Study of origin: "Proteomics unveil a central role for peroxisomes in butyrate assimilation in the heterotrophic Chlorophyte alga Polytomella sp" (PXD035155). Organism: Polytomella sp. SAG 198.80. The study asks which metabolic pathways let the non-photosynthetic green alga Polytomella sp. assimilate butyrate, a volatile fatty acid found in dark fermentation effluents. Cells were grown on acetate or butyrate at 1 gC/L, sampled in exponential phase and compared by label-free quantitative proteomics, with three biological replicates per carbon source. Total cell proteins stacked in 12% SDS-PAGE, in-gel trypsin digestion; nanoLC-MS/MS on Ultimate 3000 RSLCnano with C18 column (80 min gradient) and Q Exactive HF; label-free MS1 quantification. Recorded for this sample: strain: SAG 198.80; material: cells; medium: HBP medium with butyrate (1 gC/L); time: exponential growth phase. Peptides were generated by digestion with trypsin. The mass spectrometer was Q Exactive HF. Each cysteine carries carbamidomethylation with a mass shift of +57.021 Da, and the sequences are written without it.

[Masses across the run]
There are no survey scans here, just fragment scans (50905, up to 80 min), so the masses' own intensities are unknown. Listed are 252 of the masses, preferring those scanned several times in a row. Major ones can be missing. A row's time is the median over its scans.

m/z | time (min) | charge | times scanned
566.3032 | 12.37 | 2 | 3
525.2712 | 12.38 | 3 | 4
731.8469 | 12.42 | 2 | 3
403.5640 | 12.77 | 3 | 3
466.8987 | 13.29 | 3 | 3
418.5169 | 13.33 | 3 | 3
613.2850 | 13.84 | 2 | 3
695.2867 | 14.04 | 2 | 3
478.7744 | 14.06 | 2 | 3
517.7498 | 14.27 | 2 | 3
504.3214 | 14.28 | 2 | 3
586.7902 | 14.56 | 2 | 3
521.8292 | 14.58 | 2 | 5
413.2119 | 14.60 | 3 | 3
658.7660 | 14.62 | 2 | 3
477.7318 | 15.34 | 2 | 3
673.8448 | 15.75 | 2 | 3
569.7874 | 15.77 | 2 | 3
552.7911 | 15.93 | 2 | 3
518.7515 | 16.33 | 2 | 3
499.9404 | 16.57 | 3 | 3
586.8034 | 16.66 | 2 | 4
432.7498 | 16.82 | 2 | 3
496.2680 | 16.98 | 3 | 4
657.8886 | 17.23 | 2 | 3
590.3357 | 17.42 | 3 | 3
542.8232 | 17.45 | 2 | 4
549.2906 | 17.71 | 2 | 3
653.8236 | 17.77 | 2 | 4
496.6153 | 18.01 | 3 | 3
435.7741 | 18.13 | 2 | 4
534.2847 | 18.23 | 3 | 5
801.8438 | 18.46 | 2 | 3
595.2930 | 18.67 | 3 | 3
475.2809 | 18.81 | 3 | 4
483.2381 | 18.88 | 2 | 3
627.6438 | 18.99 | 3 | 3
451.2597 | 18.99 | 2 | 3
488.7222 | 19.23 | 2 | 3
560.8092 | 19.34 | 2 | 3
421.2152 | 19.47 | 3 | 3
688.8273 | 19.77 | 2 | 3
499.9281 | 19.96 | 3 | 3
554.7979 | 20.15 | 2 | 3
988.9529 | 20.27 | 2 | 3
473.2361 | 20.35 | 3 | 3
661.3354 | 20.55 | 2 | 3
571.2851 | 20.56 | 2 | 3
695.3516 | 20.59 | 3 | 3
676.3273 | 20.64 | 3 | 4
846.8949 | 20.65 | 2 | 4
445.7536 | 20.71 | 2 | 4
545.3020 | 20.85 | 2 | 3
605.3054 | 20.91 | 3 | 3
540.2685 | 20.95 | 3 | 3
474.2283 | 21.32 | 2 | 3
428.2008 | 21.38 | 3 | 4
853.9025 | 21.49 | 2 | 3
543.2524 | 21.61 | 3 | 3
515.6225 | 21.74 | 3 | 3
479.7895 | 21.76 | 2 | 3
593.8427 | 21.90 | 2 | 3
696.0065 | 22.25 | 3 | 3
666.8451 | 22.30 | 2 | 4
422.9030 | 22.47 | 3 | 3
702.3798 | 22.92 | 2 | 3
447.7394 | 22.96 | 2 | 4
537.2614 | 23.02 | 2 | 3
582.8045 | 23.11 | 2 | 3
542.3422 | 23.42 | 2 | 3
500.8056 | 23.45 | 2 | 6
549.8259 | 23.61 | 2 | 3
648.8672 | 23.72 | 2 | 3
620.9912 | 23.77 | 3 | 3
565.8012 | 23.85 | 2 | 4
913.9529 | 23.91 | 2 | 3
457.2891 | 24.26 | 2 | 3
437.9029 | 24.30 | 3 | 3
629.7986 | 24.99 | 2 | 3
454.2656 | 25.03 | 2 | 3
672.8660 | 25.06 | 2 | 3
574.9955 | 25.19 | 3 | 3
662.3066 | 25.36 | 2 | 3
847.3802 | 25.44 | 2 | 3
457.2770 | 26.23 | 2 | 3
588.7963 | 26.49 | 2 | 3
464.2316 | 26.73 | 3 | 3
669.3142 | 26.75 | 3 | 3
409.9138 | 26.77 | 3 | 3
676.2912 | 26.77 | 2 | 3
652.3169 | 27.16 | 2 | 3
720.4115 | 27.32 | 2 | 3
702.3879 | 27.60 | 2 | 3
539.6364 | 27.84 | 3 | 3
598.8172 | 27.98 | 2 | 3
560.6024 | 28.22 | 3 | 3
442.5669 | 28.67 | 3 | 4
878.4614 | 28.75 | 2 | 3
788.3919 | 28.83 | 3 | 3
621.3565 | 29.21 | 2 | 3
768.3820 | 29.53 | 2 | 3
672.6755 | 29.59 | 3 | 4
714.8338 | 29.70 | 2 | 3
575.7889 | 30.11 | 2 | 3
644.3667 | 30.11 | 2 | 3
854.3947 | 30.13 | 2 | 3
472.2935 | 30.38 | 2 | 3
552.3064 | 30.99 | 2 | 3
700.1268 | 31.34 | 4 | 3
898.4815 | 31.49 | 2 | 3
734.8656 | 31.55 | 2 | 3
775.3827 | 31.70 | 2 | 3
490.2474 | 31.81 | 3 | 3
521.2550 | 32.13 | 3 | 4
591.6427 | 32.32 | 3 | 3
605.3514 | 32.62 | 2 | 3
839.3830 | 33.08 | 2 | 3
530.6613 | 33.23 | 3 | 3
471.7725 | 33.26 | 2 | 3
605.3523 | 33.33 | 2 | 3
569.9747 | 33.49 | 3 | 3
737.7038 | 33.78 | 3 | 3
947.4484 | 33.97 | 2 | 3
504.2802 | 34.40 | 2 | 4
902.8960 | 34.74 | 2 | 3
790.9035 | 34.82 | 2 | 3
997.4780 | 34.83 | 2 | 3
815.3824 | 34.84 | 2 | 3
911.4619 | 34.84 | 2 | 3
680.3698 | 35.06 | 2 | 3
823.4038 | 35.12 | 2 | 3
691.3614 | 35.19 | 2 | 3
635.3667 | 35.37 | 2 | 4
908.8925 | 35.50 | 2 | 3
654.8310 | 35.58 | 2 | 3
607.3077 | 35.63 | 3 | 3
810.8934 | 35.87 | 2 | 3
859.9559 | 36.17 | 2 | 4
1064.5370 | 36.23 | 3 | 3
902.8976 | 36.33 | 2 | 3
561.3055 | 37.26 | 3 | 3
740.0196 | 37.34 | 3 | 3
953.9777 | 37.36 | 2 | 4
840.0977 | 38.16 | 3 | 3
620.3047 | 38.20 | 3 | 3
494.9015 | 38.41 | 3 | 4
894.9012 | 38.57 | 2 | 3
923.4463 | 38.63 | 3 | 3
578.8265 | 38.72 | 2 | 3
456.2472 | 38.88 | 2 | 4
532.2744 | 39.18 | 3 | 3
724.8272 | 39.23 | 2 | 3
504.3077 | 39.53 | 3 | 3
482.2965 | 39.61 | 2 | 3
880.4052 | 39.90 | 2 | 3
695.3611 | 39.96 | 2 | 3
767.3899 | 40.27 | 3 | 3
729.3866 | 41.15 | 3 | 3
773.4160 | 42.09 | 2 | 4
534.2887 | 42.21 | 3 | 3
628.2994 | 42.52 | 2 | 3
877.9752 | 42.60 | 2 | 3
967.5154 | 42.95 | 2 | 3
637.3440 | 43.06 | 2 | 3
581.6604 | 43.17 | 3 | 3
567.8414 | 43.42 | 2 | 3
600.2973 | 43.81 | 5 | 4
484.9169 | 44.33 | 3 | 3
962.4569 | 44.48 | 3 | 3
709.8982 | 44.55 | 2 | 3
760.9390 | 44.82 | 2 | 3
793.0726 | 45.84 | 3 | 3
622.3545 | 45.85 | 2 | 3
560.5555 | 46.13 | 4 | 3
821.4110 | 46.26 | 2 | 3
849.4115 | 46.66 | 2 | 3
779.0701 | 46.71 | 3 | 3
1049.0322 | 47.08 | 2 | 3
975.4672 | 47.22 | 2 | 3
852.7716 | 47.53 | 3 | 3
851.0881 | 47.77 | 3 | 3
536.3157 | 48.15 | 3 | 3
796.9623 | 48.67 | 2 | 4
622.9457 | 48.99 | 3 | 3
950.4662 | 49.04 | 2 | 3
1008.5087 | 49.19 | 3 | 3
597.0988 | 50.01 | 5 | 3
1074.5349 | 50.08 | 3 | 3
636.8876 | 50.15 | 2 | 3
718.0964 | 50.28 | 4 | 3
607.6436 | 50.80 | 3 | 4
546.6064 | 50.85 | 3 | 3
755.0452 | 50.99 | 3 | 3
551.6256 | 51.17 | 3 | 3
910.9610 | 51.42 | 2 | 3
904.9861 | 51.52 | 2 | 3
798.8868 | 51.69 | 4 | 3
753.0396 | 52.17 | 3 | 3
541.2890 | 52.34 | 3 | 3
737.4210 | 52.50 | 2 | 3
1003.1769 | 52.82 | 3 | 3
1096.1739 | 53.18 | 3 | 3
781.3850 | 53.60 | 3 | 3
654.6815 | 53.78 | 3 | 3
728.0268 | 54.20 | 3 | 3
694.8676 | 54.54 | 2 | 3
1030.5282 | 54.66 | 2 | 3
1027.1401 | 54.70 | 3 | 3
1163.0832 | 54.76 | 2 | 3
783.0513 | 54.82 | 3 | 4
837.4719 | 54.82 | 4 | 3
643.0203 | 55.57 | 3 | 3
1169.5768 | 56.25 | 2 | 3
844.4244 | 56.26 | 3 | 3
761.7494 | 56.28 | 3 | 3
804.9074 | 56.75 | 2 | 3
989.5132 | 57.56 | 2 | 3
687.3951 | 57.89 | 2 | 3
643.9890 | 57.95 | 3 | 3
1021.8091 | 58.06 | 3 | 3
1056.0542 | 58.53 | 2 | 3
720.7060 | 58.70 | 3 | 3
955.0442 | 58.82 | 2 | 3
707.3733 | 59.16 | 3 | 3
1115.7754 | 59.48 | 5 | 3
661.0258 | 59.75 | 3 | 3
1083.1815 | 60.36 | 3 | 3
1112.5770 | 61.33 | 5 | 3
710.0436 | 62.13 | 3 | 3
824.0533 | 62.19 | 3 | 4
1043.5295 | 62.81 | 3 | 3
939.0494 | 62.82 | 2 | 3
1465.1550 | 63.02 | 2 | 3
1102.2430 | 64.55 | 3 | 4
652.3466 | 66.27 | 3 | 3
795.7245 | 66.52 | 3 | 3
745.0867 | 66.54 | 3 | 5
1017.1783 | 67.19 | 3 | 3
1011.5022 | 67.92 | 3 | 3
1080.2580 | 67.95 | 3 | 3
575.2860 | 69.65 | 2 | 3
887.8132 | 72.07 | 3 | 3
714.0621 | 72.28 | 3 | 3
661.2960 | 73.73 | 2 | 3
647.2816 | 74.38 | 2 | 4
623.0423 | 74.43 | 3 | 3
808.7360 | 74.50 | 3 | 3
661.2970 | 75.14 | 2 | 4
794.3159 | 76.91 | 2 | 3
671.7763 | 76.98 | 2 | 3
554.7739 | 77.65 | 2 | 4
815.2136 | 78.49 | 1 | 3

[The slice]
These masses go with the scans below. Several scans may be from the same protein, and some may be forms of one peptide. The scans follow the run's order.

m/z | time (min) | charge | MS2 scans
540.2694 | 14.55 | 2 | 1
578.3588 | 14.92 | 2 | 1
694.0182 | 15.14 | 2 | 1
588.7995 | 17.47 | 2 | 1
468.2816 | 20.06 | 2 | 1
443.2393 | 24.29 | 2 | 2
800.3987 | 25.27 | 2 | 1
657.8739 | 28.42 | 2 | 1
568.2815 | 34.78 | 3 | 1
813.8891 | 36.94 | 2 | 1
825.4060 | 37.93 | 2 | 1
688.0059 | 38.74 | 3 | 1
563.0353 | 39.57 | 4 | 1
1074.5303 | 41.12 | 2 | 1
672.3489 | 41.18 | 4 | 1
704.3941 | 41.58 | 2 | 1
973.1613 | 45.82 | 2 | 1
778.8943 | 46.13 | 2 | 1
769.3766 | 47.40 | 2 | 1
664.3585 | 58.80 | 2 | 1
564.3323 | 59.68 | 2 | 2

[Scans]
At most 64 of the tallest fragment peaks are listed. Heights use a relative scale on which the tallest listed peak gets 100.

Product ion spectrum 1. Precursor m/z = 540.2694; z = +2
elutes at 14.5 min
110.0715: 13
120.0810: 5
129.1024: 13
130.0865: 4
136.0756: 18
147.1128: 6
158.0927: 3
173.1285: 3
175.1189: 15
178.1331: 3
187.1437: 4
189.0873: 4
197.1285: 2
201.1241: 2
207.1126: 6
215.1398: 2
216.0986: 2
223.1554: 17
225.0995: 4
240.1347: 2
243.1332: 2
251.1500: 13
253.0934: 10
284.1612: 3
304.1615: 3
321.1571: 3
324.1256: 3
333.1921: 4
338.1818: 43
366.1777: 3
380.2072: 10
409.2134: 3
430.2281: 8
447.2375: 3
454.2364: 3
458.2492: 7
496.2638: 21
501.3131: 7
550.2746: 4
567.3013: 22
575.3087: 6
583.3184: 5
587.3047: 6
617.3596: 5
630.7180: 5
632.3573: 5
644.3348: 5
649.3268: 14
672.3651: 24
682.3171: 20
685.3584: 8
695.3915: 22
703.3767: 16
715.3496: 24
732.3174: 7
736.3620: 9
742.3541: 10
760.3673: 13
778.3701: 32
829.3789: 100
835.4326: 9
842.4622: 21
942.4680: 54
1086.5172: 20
Explained peaks: {"imm H": 110.0715, "imm F": 120.0810, "imm Y": 136.0756, "y1-NH3+": 158.0927, "y1+": 175.1189, "a2+": 223.1554, "b2+": 251.1500, "y2-NH3+": 321.1571, "y2+": 338.1818, "b3-H2O+": 380.2072, "y6+": 682.3171, "b7+": 742.3541, "y7+": 829.3789, "y8+": 942.4680}
Candidates:
  HLFGTADYR, probability 98%
Source protein: 4-alpha-glucanotransferase (PPAR00522_LOCUS18059, A0A7S0VKA6, Polytomella parva)

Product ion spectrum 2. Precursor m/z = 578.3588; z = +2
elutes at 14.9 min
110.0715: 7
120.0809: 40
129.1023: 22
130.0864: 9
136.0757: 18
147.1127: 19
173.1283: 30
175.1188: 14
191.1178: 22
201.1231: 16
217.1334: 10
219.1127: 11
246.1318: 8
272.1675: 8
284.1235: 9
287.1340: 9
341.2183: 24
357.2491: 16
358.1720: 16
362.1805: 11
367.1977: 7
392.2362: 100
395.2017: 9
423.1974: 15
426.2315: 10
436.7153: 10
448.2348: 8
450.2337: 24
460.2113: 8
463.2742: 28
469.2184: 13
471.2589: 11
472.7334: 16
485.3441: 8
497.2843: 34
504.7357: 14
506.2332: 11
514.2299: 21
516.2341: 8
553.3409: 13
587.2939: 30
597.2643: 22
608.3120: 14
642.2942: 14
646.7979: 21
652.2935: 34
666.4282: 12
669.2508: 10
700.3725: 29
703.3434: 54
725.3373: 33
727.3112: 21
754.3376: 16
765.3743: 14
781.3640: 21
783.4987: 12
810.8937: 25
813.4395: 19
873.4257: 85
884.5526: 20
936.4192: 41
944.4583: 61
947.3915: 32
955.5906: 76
Explained peaks: {"y1-H2O+": 129.1023, "y1-NH3+": 130.0864, "y1+": 147.1127, "a2+": 173.1283, "b2+": 201.1231, "y3+": 357.2491, "y4+": 485.3441, "y8+": 884.5526, "y9+": 955.5906}
Candidates:
  SIATNALKPIK, probability 90%
Source protein: VPS10 domain-containing protein (PPAR00522_LOCUS1385, A0A7S0UPU6, Polytomella parva)

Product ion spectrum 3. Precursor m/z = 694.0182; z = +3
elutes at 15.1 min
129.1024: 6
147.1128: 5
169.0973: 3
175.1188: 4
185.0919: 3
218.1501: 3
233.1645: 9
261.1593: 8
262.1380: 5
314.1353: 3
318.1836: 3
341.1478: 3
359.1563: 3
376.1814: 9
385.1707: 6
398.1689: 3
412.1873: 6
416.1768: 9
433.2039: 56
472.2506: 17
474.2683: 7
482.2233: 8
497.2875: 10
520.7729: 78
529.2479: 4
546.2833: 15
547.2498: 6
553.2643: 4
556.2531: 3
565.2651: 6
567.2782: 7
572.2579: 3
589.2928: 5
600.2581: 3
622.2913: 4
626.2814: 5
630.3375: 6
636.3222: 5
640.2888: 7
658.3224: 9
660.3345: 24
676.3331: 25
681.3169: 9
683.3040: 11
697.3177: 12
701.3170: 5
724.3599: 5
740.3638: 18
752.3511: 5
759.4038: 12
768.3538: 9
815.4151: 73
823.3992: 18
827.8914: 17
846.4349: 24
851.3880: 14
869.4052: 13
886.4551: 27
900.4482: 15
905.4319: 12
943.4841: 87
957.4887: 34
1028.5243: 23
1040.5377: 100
Explained peaks: {"y1-H2O+": 129.1024, "y1+": 147.1128, "y2+": 218.1501, "PSE internal": 314.1353, "APSE internal": 385.1707, "y10++": 472.2506, "y5+": 474.2683, "PAPSE internal": 482.2233, "y11++": 520.7729, "PAPSEA internal": 553.2643, "PPSVAD internal": 567.2782, "y6+": 589.2928, "y7+": 660.3345, "y8+": 759.4038, "y9+": 846.4349, "y10+": 943.4841, "y11+": 1040.5377}
Candidates:
  AVPAPSEASGATPPSVADNAAAK selected as M+1, probability 90%
Source protein: Uncharacterized protein (PPAR00522_LOCUS19898, A0A7S0YQZ0, Polytomella parva)

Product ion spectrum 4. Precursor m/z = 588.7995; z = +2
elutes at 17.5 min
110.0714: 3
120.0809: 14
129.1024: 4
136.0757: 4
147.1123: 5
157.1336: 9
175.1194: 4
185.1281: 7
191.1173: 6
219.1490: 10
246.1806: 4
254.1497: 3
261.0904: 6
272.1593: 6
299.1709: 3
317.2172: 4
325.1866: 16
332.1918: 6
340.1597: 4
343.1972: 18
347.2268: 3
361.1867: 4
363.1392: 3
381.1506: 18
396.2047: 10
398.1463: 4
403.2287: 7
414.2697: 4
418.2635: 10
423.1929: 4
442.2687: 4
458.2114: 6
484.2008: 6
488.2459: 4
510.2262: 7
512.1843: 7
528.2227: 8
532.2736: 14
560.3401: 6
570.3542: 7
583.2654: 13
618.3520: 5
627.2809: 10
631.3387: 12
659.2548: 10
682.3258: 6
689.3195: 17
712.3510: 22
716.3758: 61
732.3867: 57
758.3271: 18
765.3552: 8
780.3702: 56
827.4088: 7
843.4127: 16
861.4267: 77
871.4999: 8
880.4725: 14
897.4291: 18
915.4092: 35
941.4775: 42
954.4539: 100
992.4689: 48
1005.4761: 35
Explained peaks: {"y1-H2O+": 129.1024, "y1+": 147.1123, "a2+": 157.1336, "b2+": 185.1281, "y3+": 332.1918, "y4+": 403.2287, "y5+": 532.2736, "y6+": 631.3387, "y7+": 732.3867, "y8-H2O+": 843.4127, "y8+": 861.4267, "y9+": 992.4689}
Candidates:
  ALMETVEANAK, probability 99%
Source protein: Proteasome subunit alpha type (PPAR00522_LOCUS1195, A0A7S0Y9V0, Polytomella parva)

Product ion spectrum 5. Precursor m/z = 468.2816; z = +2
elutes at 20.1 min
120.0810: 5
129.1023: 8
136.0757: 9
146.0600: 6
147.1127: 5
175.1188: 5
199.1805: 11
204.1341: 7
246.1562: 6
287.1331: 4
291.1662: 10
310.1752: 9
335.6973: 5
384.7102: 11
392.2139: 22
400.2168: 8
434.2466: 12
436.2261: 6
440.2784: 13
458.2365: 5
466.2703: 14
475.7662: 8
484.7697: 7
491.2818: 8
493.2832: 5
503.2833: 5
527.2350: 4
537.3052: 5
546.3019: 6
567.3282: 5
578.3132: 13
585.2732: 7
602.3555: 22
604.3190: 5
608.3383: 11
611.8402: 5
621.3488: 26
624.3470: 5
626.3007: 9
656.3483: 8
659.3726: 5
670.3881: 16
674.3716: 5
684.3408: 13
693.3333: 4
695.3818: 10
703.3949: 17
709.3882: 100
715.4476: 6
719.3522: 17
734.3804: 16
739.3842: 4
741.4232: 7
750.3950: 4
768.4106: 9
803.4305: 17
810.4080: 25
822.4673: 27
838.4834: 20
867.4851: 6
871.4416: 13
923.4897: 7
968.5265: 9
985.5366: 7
Explained peaks: {"y1-H2O+": 129.1023, "imm Y": 136.0757, "y1+": 147.1127, "a2+": 199.1805, "TAN internal": 287.1331, "y2+": 310.1752, "LTAN internal": 400.2168, "y4+": 537.3052, "y5+": 608.3383, "y6+": 709.3882, "y7+": 822.4673}
Candidates:
  LLTANIYK, probability 99%
Source protein: Prostaglandin E synthase 2 (PPAR00522_LOCUS386, A0A7S0Y748, Polytomella parva)
Probable second peptide in the scan: ELAYLDGAVSHPK [z=3] - y5+ 567.3282, y7+ 695.3818, y8+ 810.4080, y9+ 923.4897

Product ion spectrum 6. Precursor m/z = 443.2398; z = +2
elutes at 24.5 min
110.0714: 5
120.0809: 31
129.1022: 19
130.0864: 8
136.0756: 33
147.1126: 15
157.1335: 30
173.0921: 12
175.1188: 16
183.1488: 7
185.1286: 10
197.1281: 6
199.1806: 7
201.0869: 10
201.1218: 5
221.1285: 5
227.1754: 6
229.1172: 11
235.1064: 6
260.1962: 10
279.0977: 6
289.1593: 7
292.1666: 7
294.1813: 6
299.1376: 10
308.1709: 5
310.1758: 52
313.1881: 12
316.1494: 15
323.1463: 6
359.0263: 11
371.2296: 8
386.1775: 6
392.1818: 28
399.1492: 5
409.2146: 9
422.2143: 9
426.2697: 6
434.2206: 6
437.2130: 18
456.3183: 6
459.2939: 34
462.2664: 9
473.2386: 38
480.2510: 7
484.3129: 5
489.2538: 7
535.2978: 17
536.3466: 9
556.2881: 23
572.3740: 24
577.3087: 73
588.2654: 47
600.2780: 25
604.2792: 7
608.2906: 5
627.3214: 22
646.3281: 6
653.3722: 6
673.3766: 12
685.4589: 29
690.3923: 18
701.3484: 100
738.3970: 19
Explained peaks: {"y1-H2O+": 129.1022, "y1-NH3+": 130.0864, "imm Y": 136.0756, "y1+": 147.1126, "a2+": 157.1335, "b2+": 185.1286, "y2-H2O+": 292.1666, "y2+": 310.1758, "LDY internal": 392.1818, "y3+": 473.2386, "y4+": 588.2654, "y5+": 701.3484}
Candidates:
  ALLDYYK, probability 99%
Source protein: Prostaglandin E synthase 2 (PPAR00522_LOCUS386, A0A7S0Y748, Polytomella parva)

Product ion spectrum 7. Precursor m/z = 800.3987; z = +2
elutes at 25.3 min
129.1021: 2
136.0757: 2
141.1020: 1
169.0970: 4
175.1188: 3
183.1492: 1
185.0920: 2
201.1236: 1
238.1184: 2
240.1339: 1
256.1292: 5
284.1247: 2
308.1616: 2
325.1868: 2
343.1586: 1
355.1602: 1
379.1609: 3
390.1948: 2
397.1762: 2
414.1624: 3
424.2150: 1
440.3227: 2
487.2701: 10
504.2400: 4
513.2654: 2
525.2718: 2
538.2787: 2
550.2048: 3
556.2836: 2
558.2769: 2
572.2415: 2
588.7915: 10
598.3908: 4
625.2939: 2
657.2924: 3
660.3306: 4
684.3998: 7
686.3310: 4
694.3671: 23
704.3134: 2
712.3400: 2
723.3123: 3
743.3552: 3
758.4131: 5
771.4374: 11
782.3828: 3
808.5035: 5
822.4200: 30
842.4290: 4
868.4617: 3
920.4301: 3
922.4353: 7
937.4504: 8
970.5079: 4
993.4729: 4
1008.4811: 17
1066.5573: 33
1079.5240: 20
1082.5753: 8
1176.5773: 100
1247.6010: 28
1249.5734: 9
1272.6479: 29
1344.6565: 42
Explained peaks: {"a2+": 141.1020, "b2+": 169.0970, "y1+": 175.1188, "SP internal": 185.0920, "b3-H2O+": 238.1184, "APA internal": 240.1339, "b3+": 256.1292, "PAAD internal": 355.1602, "b5+": 424.2150, "y11++": 588.7915, "y6+": 694.3671, "y15-NH3++": 743.3552, "y7+": 822.4200, "y8-NH3+": 920.4301, "y8+": 937.4504, "y9+": 1008.4811, "y10+": 1079.5240, "y11+": 1176.5773, "y12+": 1247.6010, "y13+": 1344.6565}
Candidates:
  PASPAPAADQPGFFAR, probability 99%
Source protein: Prostaglandin E synthase 2 (PPAR00522_LOCUS386, A0A7S0Y748, Polytomella parva)

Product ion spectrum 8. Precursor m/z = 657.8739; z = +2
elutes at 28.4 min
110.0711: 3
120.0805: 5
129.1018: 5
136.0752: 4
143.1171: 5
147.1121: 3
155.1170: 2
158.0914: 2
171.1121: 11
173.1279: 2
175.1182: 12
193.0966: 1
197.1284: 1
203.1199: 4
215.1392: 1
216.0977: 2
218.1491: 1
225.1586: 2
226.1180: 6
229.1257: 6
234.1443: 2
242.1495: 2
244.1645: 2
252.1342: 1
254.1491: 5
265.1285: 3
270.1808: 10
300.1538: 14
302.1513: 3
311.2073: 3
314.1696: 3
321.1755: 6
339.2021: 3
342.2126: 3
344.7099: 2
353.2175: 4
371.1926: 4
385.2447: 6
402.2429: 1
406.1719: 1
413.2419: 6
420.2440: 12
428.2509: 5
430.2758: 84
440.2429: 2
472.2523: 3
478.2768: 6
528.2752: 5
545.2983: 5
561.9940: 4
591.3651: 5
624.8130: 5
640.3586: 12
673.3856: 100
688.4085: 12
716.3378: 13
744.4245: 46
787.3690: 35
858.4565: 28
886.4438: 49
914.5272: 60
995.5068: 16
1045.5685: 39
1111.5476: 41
Explained peaks: {"y1-H2O+": 129.1018, "a2+": 143.1171, "y1+": 147.1121, "b2+": 171.1121, "APG internal": 226.1180, "y2+": 234.1443, "GLA internal": 242.1495, "PGV internal": 254.1491, "b3+": 270.1808, "MGL internal": 302.1513, "y3+": 321.1755, "GLAP internal": 339.2021, "PGVV internal": 353.2175, "y4+": 420.2440, "y7+": 673.3856, "y8+": 744.4245, "y10+": 914.5272, "y11+": 1045.5685}
Candidates:
  AVVMGLAPGVVSSK, probability 99%
Source protein: Sec16 Sec23-binding domain-containing protein (PPAR00522_LOCUS8490, A0A7S0UY62, Polytomella parva)
Probable second peptide in the scan: MRAEIDAVPAGIA [z=2] - y5+ 428.2509, b6+ 716.3378, b7+ 787.3690, b8+ 886.4438, b11+ 1111.5476

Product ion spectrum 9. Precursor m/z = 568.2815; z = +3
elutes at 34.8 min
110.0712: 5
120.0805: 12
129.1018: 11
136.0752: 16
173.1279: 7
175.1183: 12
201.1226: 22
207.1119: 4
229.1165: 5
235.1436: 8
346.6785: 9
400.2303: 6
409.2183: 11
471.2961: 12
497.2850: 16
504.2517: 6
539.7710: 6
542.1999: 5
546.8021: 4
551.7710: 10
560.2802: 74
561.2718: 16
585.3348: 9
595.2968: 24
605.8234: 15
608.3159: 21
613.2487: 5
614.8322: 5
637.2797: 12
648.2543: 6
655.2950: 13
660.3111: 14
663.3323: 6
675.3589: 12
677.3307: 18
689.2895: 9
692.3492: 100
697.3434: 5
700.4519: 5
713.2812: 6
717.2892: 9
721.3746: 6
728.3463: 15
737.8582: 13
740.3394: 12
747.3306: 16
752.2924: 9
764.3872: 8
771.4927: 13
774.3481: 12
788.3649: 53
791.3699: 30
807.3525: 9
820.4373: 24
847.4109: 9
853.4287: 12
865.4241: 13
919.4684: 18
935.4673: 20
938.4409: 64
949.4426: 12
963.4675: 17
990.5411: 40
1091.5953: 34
Explained peaks: {"imm H": 110.0712, "imm F": 120.0805, "y1+": 175.1183, "a2+": 201.1226, "b2+": 229.1165, "y5++": 346.6785, "y3+": 409.2183, "y4+": 595.2968, "y10-H2O++": 605.8234, "y10++": 614.8322, "y11-H2O++": 663.3323, "y5+": 692.3492, "b6+": 713.2812, "y12++": 737.8582, "b7-H2O+": 752.2924, "y6+": 820.4373, "y8+": 990.5411, "y9+": 1091.5953}
Candidates:
  DIMDHTGIKPWFSR, probability 99%
Source protein: Prostaglandin E synthase 2 (PPAR00522_LOCUS386, A0A7S0Y748, Polytomella parva)

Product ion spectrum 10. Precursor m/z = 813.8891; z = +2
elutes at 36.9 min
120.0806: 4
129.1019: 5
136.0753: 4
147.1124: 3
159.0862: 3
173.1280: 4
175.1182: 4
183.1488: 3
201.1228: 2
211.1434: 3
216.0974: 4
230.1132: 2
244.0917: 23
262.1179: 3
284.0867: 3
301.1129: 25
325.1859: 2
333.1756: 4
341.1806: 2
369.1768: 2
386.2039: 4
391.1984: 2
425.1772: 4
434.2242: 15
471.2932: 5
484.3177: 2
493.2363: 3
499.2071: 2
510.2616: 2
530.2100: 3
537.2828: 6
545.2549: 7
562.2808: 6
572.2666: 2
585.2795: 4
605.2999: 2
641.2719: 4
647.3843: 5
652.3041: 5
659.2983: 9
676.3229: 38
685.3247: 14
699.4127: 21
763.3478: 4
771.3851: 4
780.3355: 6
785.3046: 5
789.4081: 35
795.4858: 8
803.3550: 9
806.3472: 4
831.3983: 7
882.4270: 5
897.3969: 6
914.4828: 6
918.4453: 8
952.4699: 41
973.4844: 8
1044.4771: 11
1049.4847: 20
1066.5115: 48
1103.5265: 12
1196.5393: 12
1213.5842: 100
Explained peaks: {"imm F": 120.0806, "y1-H2O+": 129.1019, "imm Y": 136.0753, "y1+": 147.1124, "a2+": 216.0974, "QT internal": 230.1132, "b2+": 244.0917, "FN internal": 262.1179, "b3-NH3+": 284.0867, "b3+": 301.1129, "y3+": 333.1756, "y7-H2O++": 386.2039, "NYL internal": 391.1984, "FNY internal": 425.1772, "y4+": 434.2242, "y5-NH3+": 545.2549, "y5+": 562.2808, "y6-NH3+": 659.2983, "y6+": 676.3229, "y7+": 789.4081, "y8+": 952.4699, "y9-NH3+": 1049.4847, "y9+": 1066.5115, "y10+": 1213.5842}
Candidates:
  NEGIFNYLNQTGEK, probability 99%
Source protein: Uncharacterized protein (PPAR00522_LOCUS19898, A0A7S0YQZ0, Polytomella parva)

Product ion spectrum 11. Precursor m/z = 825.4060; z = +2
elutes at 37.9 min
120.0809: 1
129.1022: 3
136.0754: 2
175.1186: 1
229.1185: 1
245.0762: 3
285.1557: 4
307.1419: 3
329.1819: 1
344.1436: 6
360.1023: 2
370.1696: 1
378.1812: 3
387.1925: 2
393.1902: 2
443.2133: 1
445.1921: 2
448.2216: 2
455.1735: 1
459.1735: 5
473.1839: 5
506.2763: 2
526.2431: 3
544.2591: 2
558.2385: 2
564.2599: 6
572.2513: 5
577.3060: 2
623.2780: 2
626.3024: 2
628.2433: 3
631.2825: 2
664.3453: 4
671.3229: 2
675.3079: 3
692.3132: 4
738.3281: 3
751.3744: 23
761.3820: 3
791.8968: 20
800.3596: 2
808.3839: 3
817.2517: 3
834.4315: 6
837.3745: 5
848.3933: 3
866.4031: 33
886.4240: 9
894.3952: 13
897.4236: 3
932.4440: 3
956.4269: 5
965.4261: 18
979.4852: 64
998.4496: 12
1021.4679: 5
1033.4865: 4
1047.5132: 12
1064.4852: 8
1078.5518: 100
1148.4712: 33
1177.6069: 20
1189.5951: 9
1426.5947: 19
Explained peaks: {"y1+": 175.1186, "b2+": 229.1185, "DE internal": 245.0762, "b3+": 344.1436, "DDE internal": 360.1023, "y3+": 393.1902, "DEVV internal": 443.2133, "a4+": 445.1921, "b4-H2O+": 455.1735, "DDEV internal": 459.1735, "b4+": 473.1839, "y4+": 506.2763, "a5+": 544.2591, "b5+": 572.2513, "y5+": 577.3060, "y6+": 664.3453, "b6+": 671.3229, "y7+": 751.3744, "y8-H2O+": 848.3933, "y8+": 866.4031, "y9+": 979.4852, "y10+": 1078.5518, "y11+": 1177.6069}
Candidates:
  LDDEVVLDSSAIMSR, probability 99%
Source protein: Prostaglandin E synthase 2 (PPAR00522_LOCUS386, A0A7S0Y748, Polytomella parva)

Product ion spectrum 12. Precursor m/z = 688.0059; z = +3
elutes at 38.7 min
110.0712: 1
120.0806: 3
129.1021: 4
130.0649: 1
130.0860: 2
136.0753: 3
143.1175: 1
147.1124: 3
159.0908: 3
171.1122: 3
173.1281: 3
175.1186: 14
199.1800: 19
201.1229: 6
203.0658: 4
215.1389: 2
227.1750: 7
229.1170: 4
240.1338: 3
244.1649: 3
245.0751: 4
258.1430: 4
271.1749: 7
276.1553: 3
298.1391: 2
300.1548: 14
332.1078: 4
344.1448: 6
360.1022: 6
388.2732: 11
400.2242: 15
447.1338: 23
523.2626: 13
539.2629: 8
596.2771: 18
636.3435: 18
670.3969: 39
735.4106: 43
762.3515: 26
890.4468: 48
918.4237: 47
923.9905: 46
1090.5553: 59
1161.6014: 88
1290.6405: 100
Explained peaks: {"y1-H2O+": 129.1021, "y1-NH3+": 130.0860, "y1+": 147.1124, "LS-CO internal": 173.1281, "a2+": 199.1800, "LS internal": 201.1229, "SD internal": 203.0658, "b2+": 227.1750, "VE internal": 229.1170, "DE internal": 245.0751, "y2-H2O+": 258.1430, "y2+": 276.1553, "VEA internal": 300.1548, "SDE internal": 332.1078, "EDV internal": 344.1448, "DED internal": 360.1022, "SDED internal": 447.1338, "y6+": 762.3515, "y7+": 890.4468, "y16++": 918.4237, "y9+": 1090.5553, "y10+": 1161.6014, "y11+": 1290.6405}
Candidates:
  ILSDEDVEATVKEVEEEK, probability 90%
Source protein: Proteasome subunit alpha type (PPAR00522_LOCUS1195, A0A7S0Y9V0, Polytomella parva)

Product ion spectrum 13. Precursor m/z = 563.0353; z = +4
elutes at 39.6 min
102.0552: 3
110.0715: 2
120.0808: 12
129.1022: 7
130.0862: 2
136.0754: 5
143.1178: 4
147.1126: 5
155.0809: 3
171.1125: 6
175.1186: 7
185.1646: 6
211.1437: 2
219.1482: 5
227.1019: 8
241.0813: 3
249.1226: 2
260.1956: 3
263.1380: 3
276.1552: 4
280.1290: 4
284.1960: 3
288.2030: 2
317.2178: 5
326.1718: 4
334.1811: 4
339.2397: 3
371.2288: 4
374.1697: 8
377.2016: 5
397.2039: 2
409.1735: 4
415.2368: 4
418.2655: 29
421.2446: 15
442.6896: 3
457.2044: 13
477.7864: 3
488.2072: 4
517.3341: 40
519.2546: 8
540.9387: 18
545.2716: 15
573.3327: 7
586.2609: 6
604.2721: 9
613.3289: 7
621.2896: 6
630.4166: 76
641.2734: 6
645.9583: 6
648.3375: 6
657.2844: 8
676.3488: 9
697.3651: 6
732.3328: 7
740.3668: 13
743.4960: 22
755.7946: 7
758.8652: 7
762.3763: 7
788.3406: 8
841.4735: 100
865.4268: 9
Explained peaks: no ion series assigned
Candidates: no confident match

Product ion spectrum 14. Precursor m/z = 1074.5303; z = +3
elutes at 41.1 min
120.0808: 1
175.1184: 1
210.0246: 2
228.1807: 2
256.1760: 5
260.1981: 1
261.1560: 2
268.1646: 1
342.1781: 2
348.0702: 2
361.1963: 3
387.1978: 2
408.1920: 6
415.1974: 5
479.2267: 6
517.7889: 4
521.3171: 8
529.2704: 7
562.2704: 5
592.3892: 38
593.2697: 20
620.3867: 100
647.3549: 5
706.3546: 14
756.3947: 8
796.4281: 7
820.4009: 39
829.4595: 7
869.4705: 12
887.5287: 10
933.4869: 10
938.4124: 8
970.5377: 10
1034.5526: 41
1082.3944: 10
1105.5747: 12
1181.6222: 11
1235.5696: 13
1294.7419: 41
Explained peaks: no ion series assigned
Candidates: not identified

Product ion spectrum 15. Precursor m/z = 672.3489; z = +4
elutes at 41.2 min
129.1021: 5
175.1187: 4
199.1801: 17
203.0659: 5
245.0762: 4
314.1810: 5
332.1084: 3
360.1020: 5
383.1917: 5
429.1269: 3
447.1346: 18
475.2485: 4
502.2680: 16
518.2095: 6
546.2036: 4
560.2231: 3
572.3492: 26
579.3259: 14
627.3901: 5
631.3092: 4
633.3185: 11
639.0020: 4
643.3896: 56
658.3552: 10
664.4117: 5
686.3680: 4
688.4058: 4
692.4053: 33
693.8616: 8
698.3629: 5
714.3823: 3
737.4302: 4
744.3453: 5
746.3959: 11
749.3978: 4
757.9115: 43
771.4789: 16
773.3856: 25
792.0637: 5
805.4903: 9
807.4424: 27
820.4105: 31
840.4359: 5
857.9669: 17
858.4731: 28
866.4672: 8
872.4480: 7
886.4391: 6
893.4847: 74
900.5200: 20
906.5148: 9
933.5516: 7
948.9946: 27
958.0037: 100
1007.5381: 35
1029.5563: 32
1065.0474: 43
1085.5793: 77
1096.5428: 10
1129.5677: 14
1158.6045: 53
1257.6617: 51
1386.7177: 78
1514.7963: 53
Against scan 12, the neutral mass is about 624.37 Da heavier. Moved by the same mass: that scan's y1+ to 771.4789 (y8+ here), y2+ to 900.5200 (y9+ here), y6+ to 1386.7177 (y13+ here), y7+ to 1514.7963 (y14+ here).
Explained peaks: {"y1+": 175.1187, "a2+": 199.1801, "SD internal": 203.0659, "DE internal": 245.0762, "SDE internal": 332.1084, "DED internal": 360.1020, "SDED internal": 447.1346, "y6+": 572.3492, "y18+++": 639.0020, "y7+": 643.3896, "y13++": 693.8616, "y14-NH3++": 749.3978, "y14++": 757.9115, "y8+": 771.4789, "y15++": 807.4424, "b15-H2O++": 820.4105, "y16++": 857.9669, "y16++ isotope": 858.4731, "y17++": 893.4847, "y9+": 900.5200, "y18-H2O++": 948.9946, "y18++": 958.0037, "y19++": 1007.5381, "y10+": 1029.5563, "y20++": 1065.0474, "y21++": 1129.5677, "y11+": 1158.6045, "y12+": 1257.6617, "y13+": 1386.7177, "y14+": 1514.7963}
Candidates:
  ILSDEDVEATVKEVEEEKAAAALAR, probability 99%
Source protein: Proteasome subunit alpha type (PPAR00522_LOCUS1195, A0A7S0Y9V0, Polytomella parva)

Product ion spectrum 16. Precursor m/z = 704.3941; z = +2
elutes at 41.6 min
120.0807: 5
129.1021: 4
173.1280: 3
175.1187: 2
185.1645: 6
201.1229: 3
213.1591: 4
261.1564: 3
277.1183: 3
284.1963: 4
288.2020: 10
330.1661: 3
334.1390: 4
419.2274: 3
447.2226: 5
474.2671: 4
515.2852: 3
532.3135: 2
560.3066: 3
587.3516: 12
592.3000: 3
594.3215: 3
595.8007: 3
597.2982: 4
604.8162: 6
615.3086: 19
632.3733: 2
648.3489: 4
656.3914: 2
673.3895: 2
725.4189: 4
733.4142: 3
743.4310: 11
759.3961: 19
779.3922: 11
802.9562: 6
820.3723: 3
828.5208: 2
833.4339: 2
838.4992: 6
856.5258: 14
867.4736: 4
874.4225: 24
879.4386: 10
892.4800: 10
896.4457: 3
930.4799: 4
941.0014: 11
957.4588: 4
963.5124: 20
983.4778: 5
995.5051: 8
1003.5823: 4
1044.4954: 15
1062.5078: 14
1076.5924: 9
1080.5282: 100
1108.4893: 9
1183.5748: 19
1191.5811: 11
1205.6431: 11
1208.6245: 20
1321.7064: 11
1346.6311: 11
Explained peaks: {"y1-H2O+": 129.1021, "a2+": 173.1280, "b2+": 201.1229, "b3+": 330.1661, "y11-H2O++": 594.3215, "y6+": 648.3489, "y7+": 779.3922, "y8+": 892.4800, "y9+": 963.5124, "y10+": 1076.5924, "y11+": 1205.6431}
Candidates:
  SIEIAIMTTEGLK selected as M+2, probability 80%
  anything else, probability 20%
Source protein: Proteasome subunit alpha type (PPAR00522_LOCUS1195, A0A7S0Y9V0, Polytomella parva), if the peptide is right

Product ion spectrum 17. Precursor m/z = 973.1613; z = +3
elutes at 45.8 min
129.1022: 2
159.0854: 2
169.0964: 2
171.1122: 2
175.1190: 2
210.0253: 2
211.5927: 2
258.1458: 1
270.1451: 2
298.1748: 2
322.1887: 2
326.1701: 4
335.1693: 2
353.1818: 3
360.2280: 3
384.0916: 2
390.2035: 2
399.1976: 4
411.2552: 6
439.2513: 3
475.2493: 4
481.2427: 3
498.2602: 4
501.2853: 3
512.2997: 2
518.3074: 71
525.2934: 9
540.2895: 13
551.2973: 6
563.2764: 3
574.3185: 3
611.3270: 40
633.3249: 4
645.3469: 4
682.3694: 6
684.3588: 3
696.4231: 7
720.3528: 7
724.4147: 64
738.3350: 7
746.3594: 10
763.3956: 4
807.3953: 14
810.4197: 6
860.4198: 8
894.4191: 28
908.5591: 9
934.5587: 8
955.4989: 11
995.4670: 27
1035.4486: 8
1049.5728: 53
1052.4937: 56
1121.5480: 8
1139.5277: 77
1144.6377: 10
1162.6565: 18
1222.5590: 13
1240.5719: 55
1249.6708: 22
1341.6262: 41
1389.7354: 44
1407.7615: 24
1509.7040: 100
Explained peaks: {"PA internal": 169.0964, "y1+": 175.1190, "LSG internal": 258.1458, "TPA internal": 270.1451, "y2+": 322.1887, "PID internal": 326.1701, "LPID internal": 439.2513, "y4-NH3+": 501.2853, "y4+": 518.3074, "b10++": 525.2934, "b5+": 540.2895, "b6+": 611.3270, "y5+": 633.3249, "b7+": 724.4147, "y15-H2O++": 746.3594, "y7+": 807.3953, "y8+": 894.4191, "b9+": 934.5587, "y9+": 995.4670, "b10+": 1049.5728, "y10+": 1052.4937, "y11+": 1139.5277, "b11-H2O+": 1144.6377, "b11+": 1162.6565, "y12-H2O+": 1222.5590, "y12+": 1240.5719, "b12+": 1249.6708, "y13+": 1341.6262, "b14-H2O+": 1389.7354, "b14+": 1407.7615, "y15+": 1509.7040}
Candidates:
  LAAFHALPIDLSGTPATTSGTSSSDPVFR selected as M+1, probability 99%
Source protein: ethanolamine kinase (PPAR00522_LOCUS21396, A0A7S0VNF9, Polytomella parva)

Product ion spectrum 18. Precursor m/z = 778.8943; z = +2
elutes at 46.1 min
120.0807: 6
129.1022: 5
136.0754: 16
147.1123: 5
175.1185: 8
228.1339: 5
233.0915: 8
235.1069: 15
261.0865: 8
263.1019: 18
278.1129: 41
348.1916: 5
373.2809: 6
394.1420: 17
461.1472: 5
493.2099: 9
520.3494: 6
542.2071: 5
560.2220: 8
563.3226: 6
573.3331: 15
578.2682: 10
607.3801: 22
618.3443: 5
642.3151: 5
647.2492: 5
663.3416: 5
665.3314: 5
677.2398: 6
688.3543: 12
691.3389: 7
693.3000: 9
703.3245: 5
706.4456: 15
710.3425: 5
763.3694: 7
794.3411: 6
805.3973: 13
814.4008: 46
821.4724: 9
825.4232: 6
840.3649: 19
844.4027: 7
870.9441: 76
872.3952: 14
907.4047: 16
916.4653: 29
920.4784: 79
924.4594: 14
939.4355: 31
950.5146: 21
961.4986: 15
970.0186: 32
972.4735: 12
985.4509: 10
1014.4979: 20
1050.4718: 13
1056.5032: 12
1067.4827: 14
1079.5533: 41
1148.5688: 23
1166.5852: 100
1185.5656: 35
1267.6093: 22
Explained peaks: {"imm F": 120.0807, "y1-H2O+": 129.1022, "imm Y": 136.0754, "y1+": 147.1123, "b2-NH3+": 261.0865, "b2+": 278.1129, "SFL internal": 348.1916, "y3+": 373.2809, "SEED internal": 461.1472, "y4+": 520.3494, "y5+": 607.3801, "y12-H2O++": 688.3543, "y6+": 706.4456, "y7+": 821.4724, "y8+": 950.5146, "y9+": 1079.5533, "y10-H2O+": 1148.5688, "y10+": 1166.5852}
Candidates:
  YNISEEDVSFLLK, probability 99%
Source protein: Uncharacterized protein (PPAR00522_LOCUS6700, A0A7S0USD0, Polytomella parva)

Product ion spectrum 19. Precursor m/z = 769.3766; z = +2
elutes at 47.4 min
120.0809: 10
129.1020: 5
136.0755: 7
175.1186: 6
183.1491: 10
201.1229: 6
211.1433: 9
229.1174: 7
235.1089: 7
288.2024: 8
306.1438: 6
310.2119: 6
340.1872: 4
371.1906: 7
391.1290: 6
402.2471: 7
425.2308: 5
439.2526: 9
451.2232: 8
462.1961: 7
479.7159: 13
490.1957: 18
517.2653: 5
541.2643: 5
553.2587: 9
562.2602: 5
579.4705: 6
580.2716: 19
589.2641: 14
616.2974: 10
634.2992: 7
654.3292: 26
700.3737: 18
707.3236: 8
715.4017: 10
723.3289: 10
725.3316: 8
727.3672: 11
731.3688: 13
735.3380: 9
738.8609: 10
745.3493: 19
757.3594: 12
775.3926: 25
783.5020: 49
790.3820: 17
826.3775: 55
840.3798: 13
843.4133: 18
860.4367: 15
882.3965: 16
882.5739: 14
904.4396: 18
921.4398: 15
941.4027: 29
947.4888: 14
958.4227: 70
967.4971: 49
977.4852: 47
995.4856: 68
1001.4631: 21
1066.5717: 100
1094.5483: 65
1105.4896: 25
Explained peaks: {"imm F": 120.0809, "b3+": 391.1290, "b4+": 490.1957, "b5+": 589.2641, "b7-H2O+": 725.3316, "y8-H2O+": 775.3926, "b10-NH3+": 941.4027, "y10+": 947.4888, "b10+": 958.4227, "b11+": 1105.4896}
Candidates:
  M[Oxidation]QDVVGPSAGFVEAL selected as M+2, probability 65%
  anything else, probability 35%
Source protein: Prostaglandin E synthase 2 (PPAR00522_LOCUS386, A0A7S0Y748, Polytomella parva), if the peptide is right

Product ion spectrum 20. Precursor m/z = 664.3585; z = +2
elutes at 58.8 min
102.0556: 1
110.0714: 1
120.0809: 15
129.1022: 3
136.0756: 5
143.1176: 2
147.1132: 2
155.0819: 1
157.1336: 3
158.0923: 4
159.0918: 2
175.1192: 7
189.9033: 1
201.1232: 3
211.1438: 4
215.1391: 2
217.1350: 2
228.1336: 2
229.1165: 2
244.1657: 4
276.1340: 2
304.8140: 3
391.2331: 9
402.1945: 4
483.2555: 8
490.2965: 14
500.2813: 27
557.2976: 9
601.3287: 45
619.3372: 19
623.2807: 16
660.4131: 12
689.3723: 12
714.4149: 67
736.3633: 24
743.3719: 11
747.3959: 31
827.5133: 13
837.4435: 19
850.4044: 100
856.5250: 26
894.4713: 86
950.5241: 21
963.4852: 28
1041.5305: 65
Explained peaks: no ion series assigned
Candidates: no peptide assigned

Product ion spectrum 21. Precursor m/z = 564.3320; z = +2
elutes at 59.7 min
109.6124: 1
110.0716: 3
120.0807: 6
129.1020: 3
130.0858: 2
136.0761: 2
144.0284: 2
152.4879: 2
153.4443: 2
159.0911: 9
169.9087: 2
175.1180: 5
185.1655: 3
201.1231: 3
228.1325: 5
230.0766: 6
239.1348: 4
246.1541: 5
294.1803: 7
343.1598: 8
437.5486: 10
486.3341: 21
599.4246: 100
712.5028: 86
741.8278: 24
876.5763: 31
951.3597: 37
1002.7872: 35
Explained peaks: {"imm W": 159.0911, "y1+": 175.1180, "b2+": 230.0766, "y4+": 486.3341, "y5+": 599.4246, "y6+": 712.5028}
Candidates:
  DNWLLVLVR, probability 99%
Source protein: VPS10 domain-containing protein (PPAR00522_LOCUS1385, A0A7S0UPU6, Polytomella parva)

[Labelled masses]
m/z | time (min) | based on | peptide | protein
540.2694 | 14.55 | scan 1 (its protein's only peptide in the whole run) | HLFGTADYR | 4-alpha-glucanotransferase (A0A7S0VKA6) (rests on one peptide)
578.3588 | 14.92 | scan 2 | SIATNALKPIK | VPS10 domain-containing protein (A0A7S0UPU6)
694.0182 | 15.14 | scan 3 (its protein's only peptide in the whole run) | AVPAPSEASGATPPSVADNAAAK selected as M+1 | Uncharacterized protein (A0A7S0YQZ0) (rests on one peptide)
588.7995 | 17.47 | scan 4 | ALMETVEANAK | Proteasome subunit alpha type (A0A7S0Y9V0)
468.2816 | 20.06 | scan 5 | LLTANIYK | Prostaglandin E synthase 2 (A0A7S0Y748)
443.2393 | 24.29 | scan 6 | ALLDYYK | Prostaglandin E synthase 2 (A0A7S0Y748)
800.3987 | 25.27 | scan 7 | PASPAPAADQPGFFAR | Prostaglandin E synthase 2 (A0A7S0Y748)
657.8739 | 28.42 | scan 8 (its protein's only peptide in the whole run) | AVVMGLAPGVVSSK | Sec16 Sec23-binding domain-containing protein (A0A7S0UY62) (rests on one peptide)
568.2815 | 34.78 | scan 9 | DIMDHTGIKPWFSR | Prostaglandin E synthase 2 (A0A7S0Y748)
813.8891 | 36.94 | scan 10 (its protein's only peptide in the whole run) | NEGIFNYLNQTGEK | Uncharacterized protein (A0A7S0YQZ0) (rests on one peptide)
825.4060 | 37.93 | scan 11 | LDDEVVLDSSAIMSR | Prostaglandin E synthase 2 (A0A7S0Y748)
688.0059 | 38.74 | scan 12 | ILSDEDVEATVKEVEEEK | Proteasome subunit alpha type (A0A7S0Y9V0)
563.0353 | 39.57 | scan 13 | no label | -
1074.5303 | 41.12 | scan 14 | no label | -
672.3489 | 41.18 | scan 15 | ILSDEDVEATVKEVEEEKAAAALAR | Proteasome subunit alpha type (A0A7S0Y9V0)
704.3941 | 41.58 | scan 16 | SIEIAIMTTEGLK selected as M+2 (uncertain) | Proteasome subunit alpha type (A0A7S0Y9V0), if the peptide is right
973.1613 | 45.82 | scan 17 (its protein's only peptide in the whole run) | LAAFHALPIDLSGTPATTSGTSSSDPVFR selected as M+1 | ethanolamine kinase (A0A7S0VNF9) (rests on one peptide)
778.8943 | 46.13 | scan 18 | YNISEEDVSFLLK | Uncharacterized protein (A0A7S0USD0)
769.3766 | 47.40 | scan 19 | M[Oxidation]QDVVGPSAGFVEAL selected as M+2 (uncertain) | Prostaglandin E synthase 2 (A0A7S0Y748), if the peptide is right
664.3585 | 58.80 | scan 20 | no label | -
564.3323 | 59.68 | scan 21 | DNWLLVLVR | VPS10 domain-containing protein (A0A7S0UPU6)

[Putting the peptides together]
- Scans 2 and 21: 2 peptides of VPS10 domain-containing protein (PPAR00522_LOCUS1385, A0A7S0UPU6, Polytomella parva). These scans cover residues 29-39 and 160-168 of its 1037 residues.
- Scans 3 and 10: 2 peptides of Uncharacterized protein (PPAR00522_LOCUS19898, A0A7S0YQZ0, Polytomella parva). These scans cover residues 32-45 and 395-417 of its 506 residues.
- Scans 4, 12 and 15: 3 peptides of Proteasome subunit alpha type (PPAR00522_LOCUS1195, A0A7S0Y9V0, Polytomella parva). These scans cover residues 193-203 and 217-241 of its 249 residues. Scan 16 may belong here too.
- Scans 5, 6, 7, 9 and 11: 5 peptides of Prostaglandin E synthase 2 (PPAR00522_LOCUS386, A0A7S0Y748, Polytomella parva). These scans cover residues 113-119, 148-162, 182-197, 245-252 and 351-364 of its 379 residues. Scan 19 may belong here too.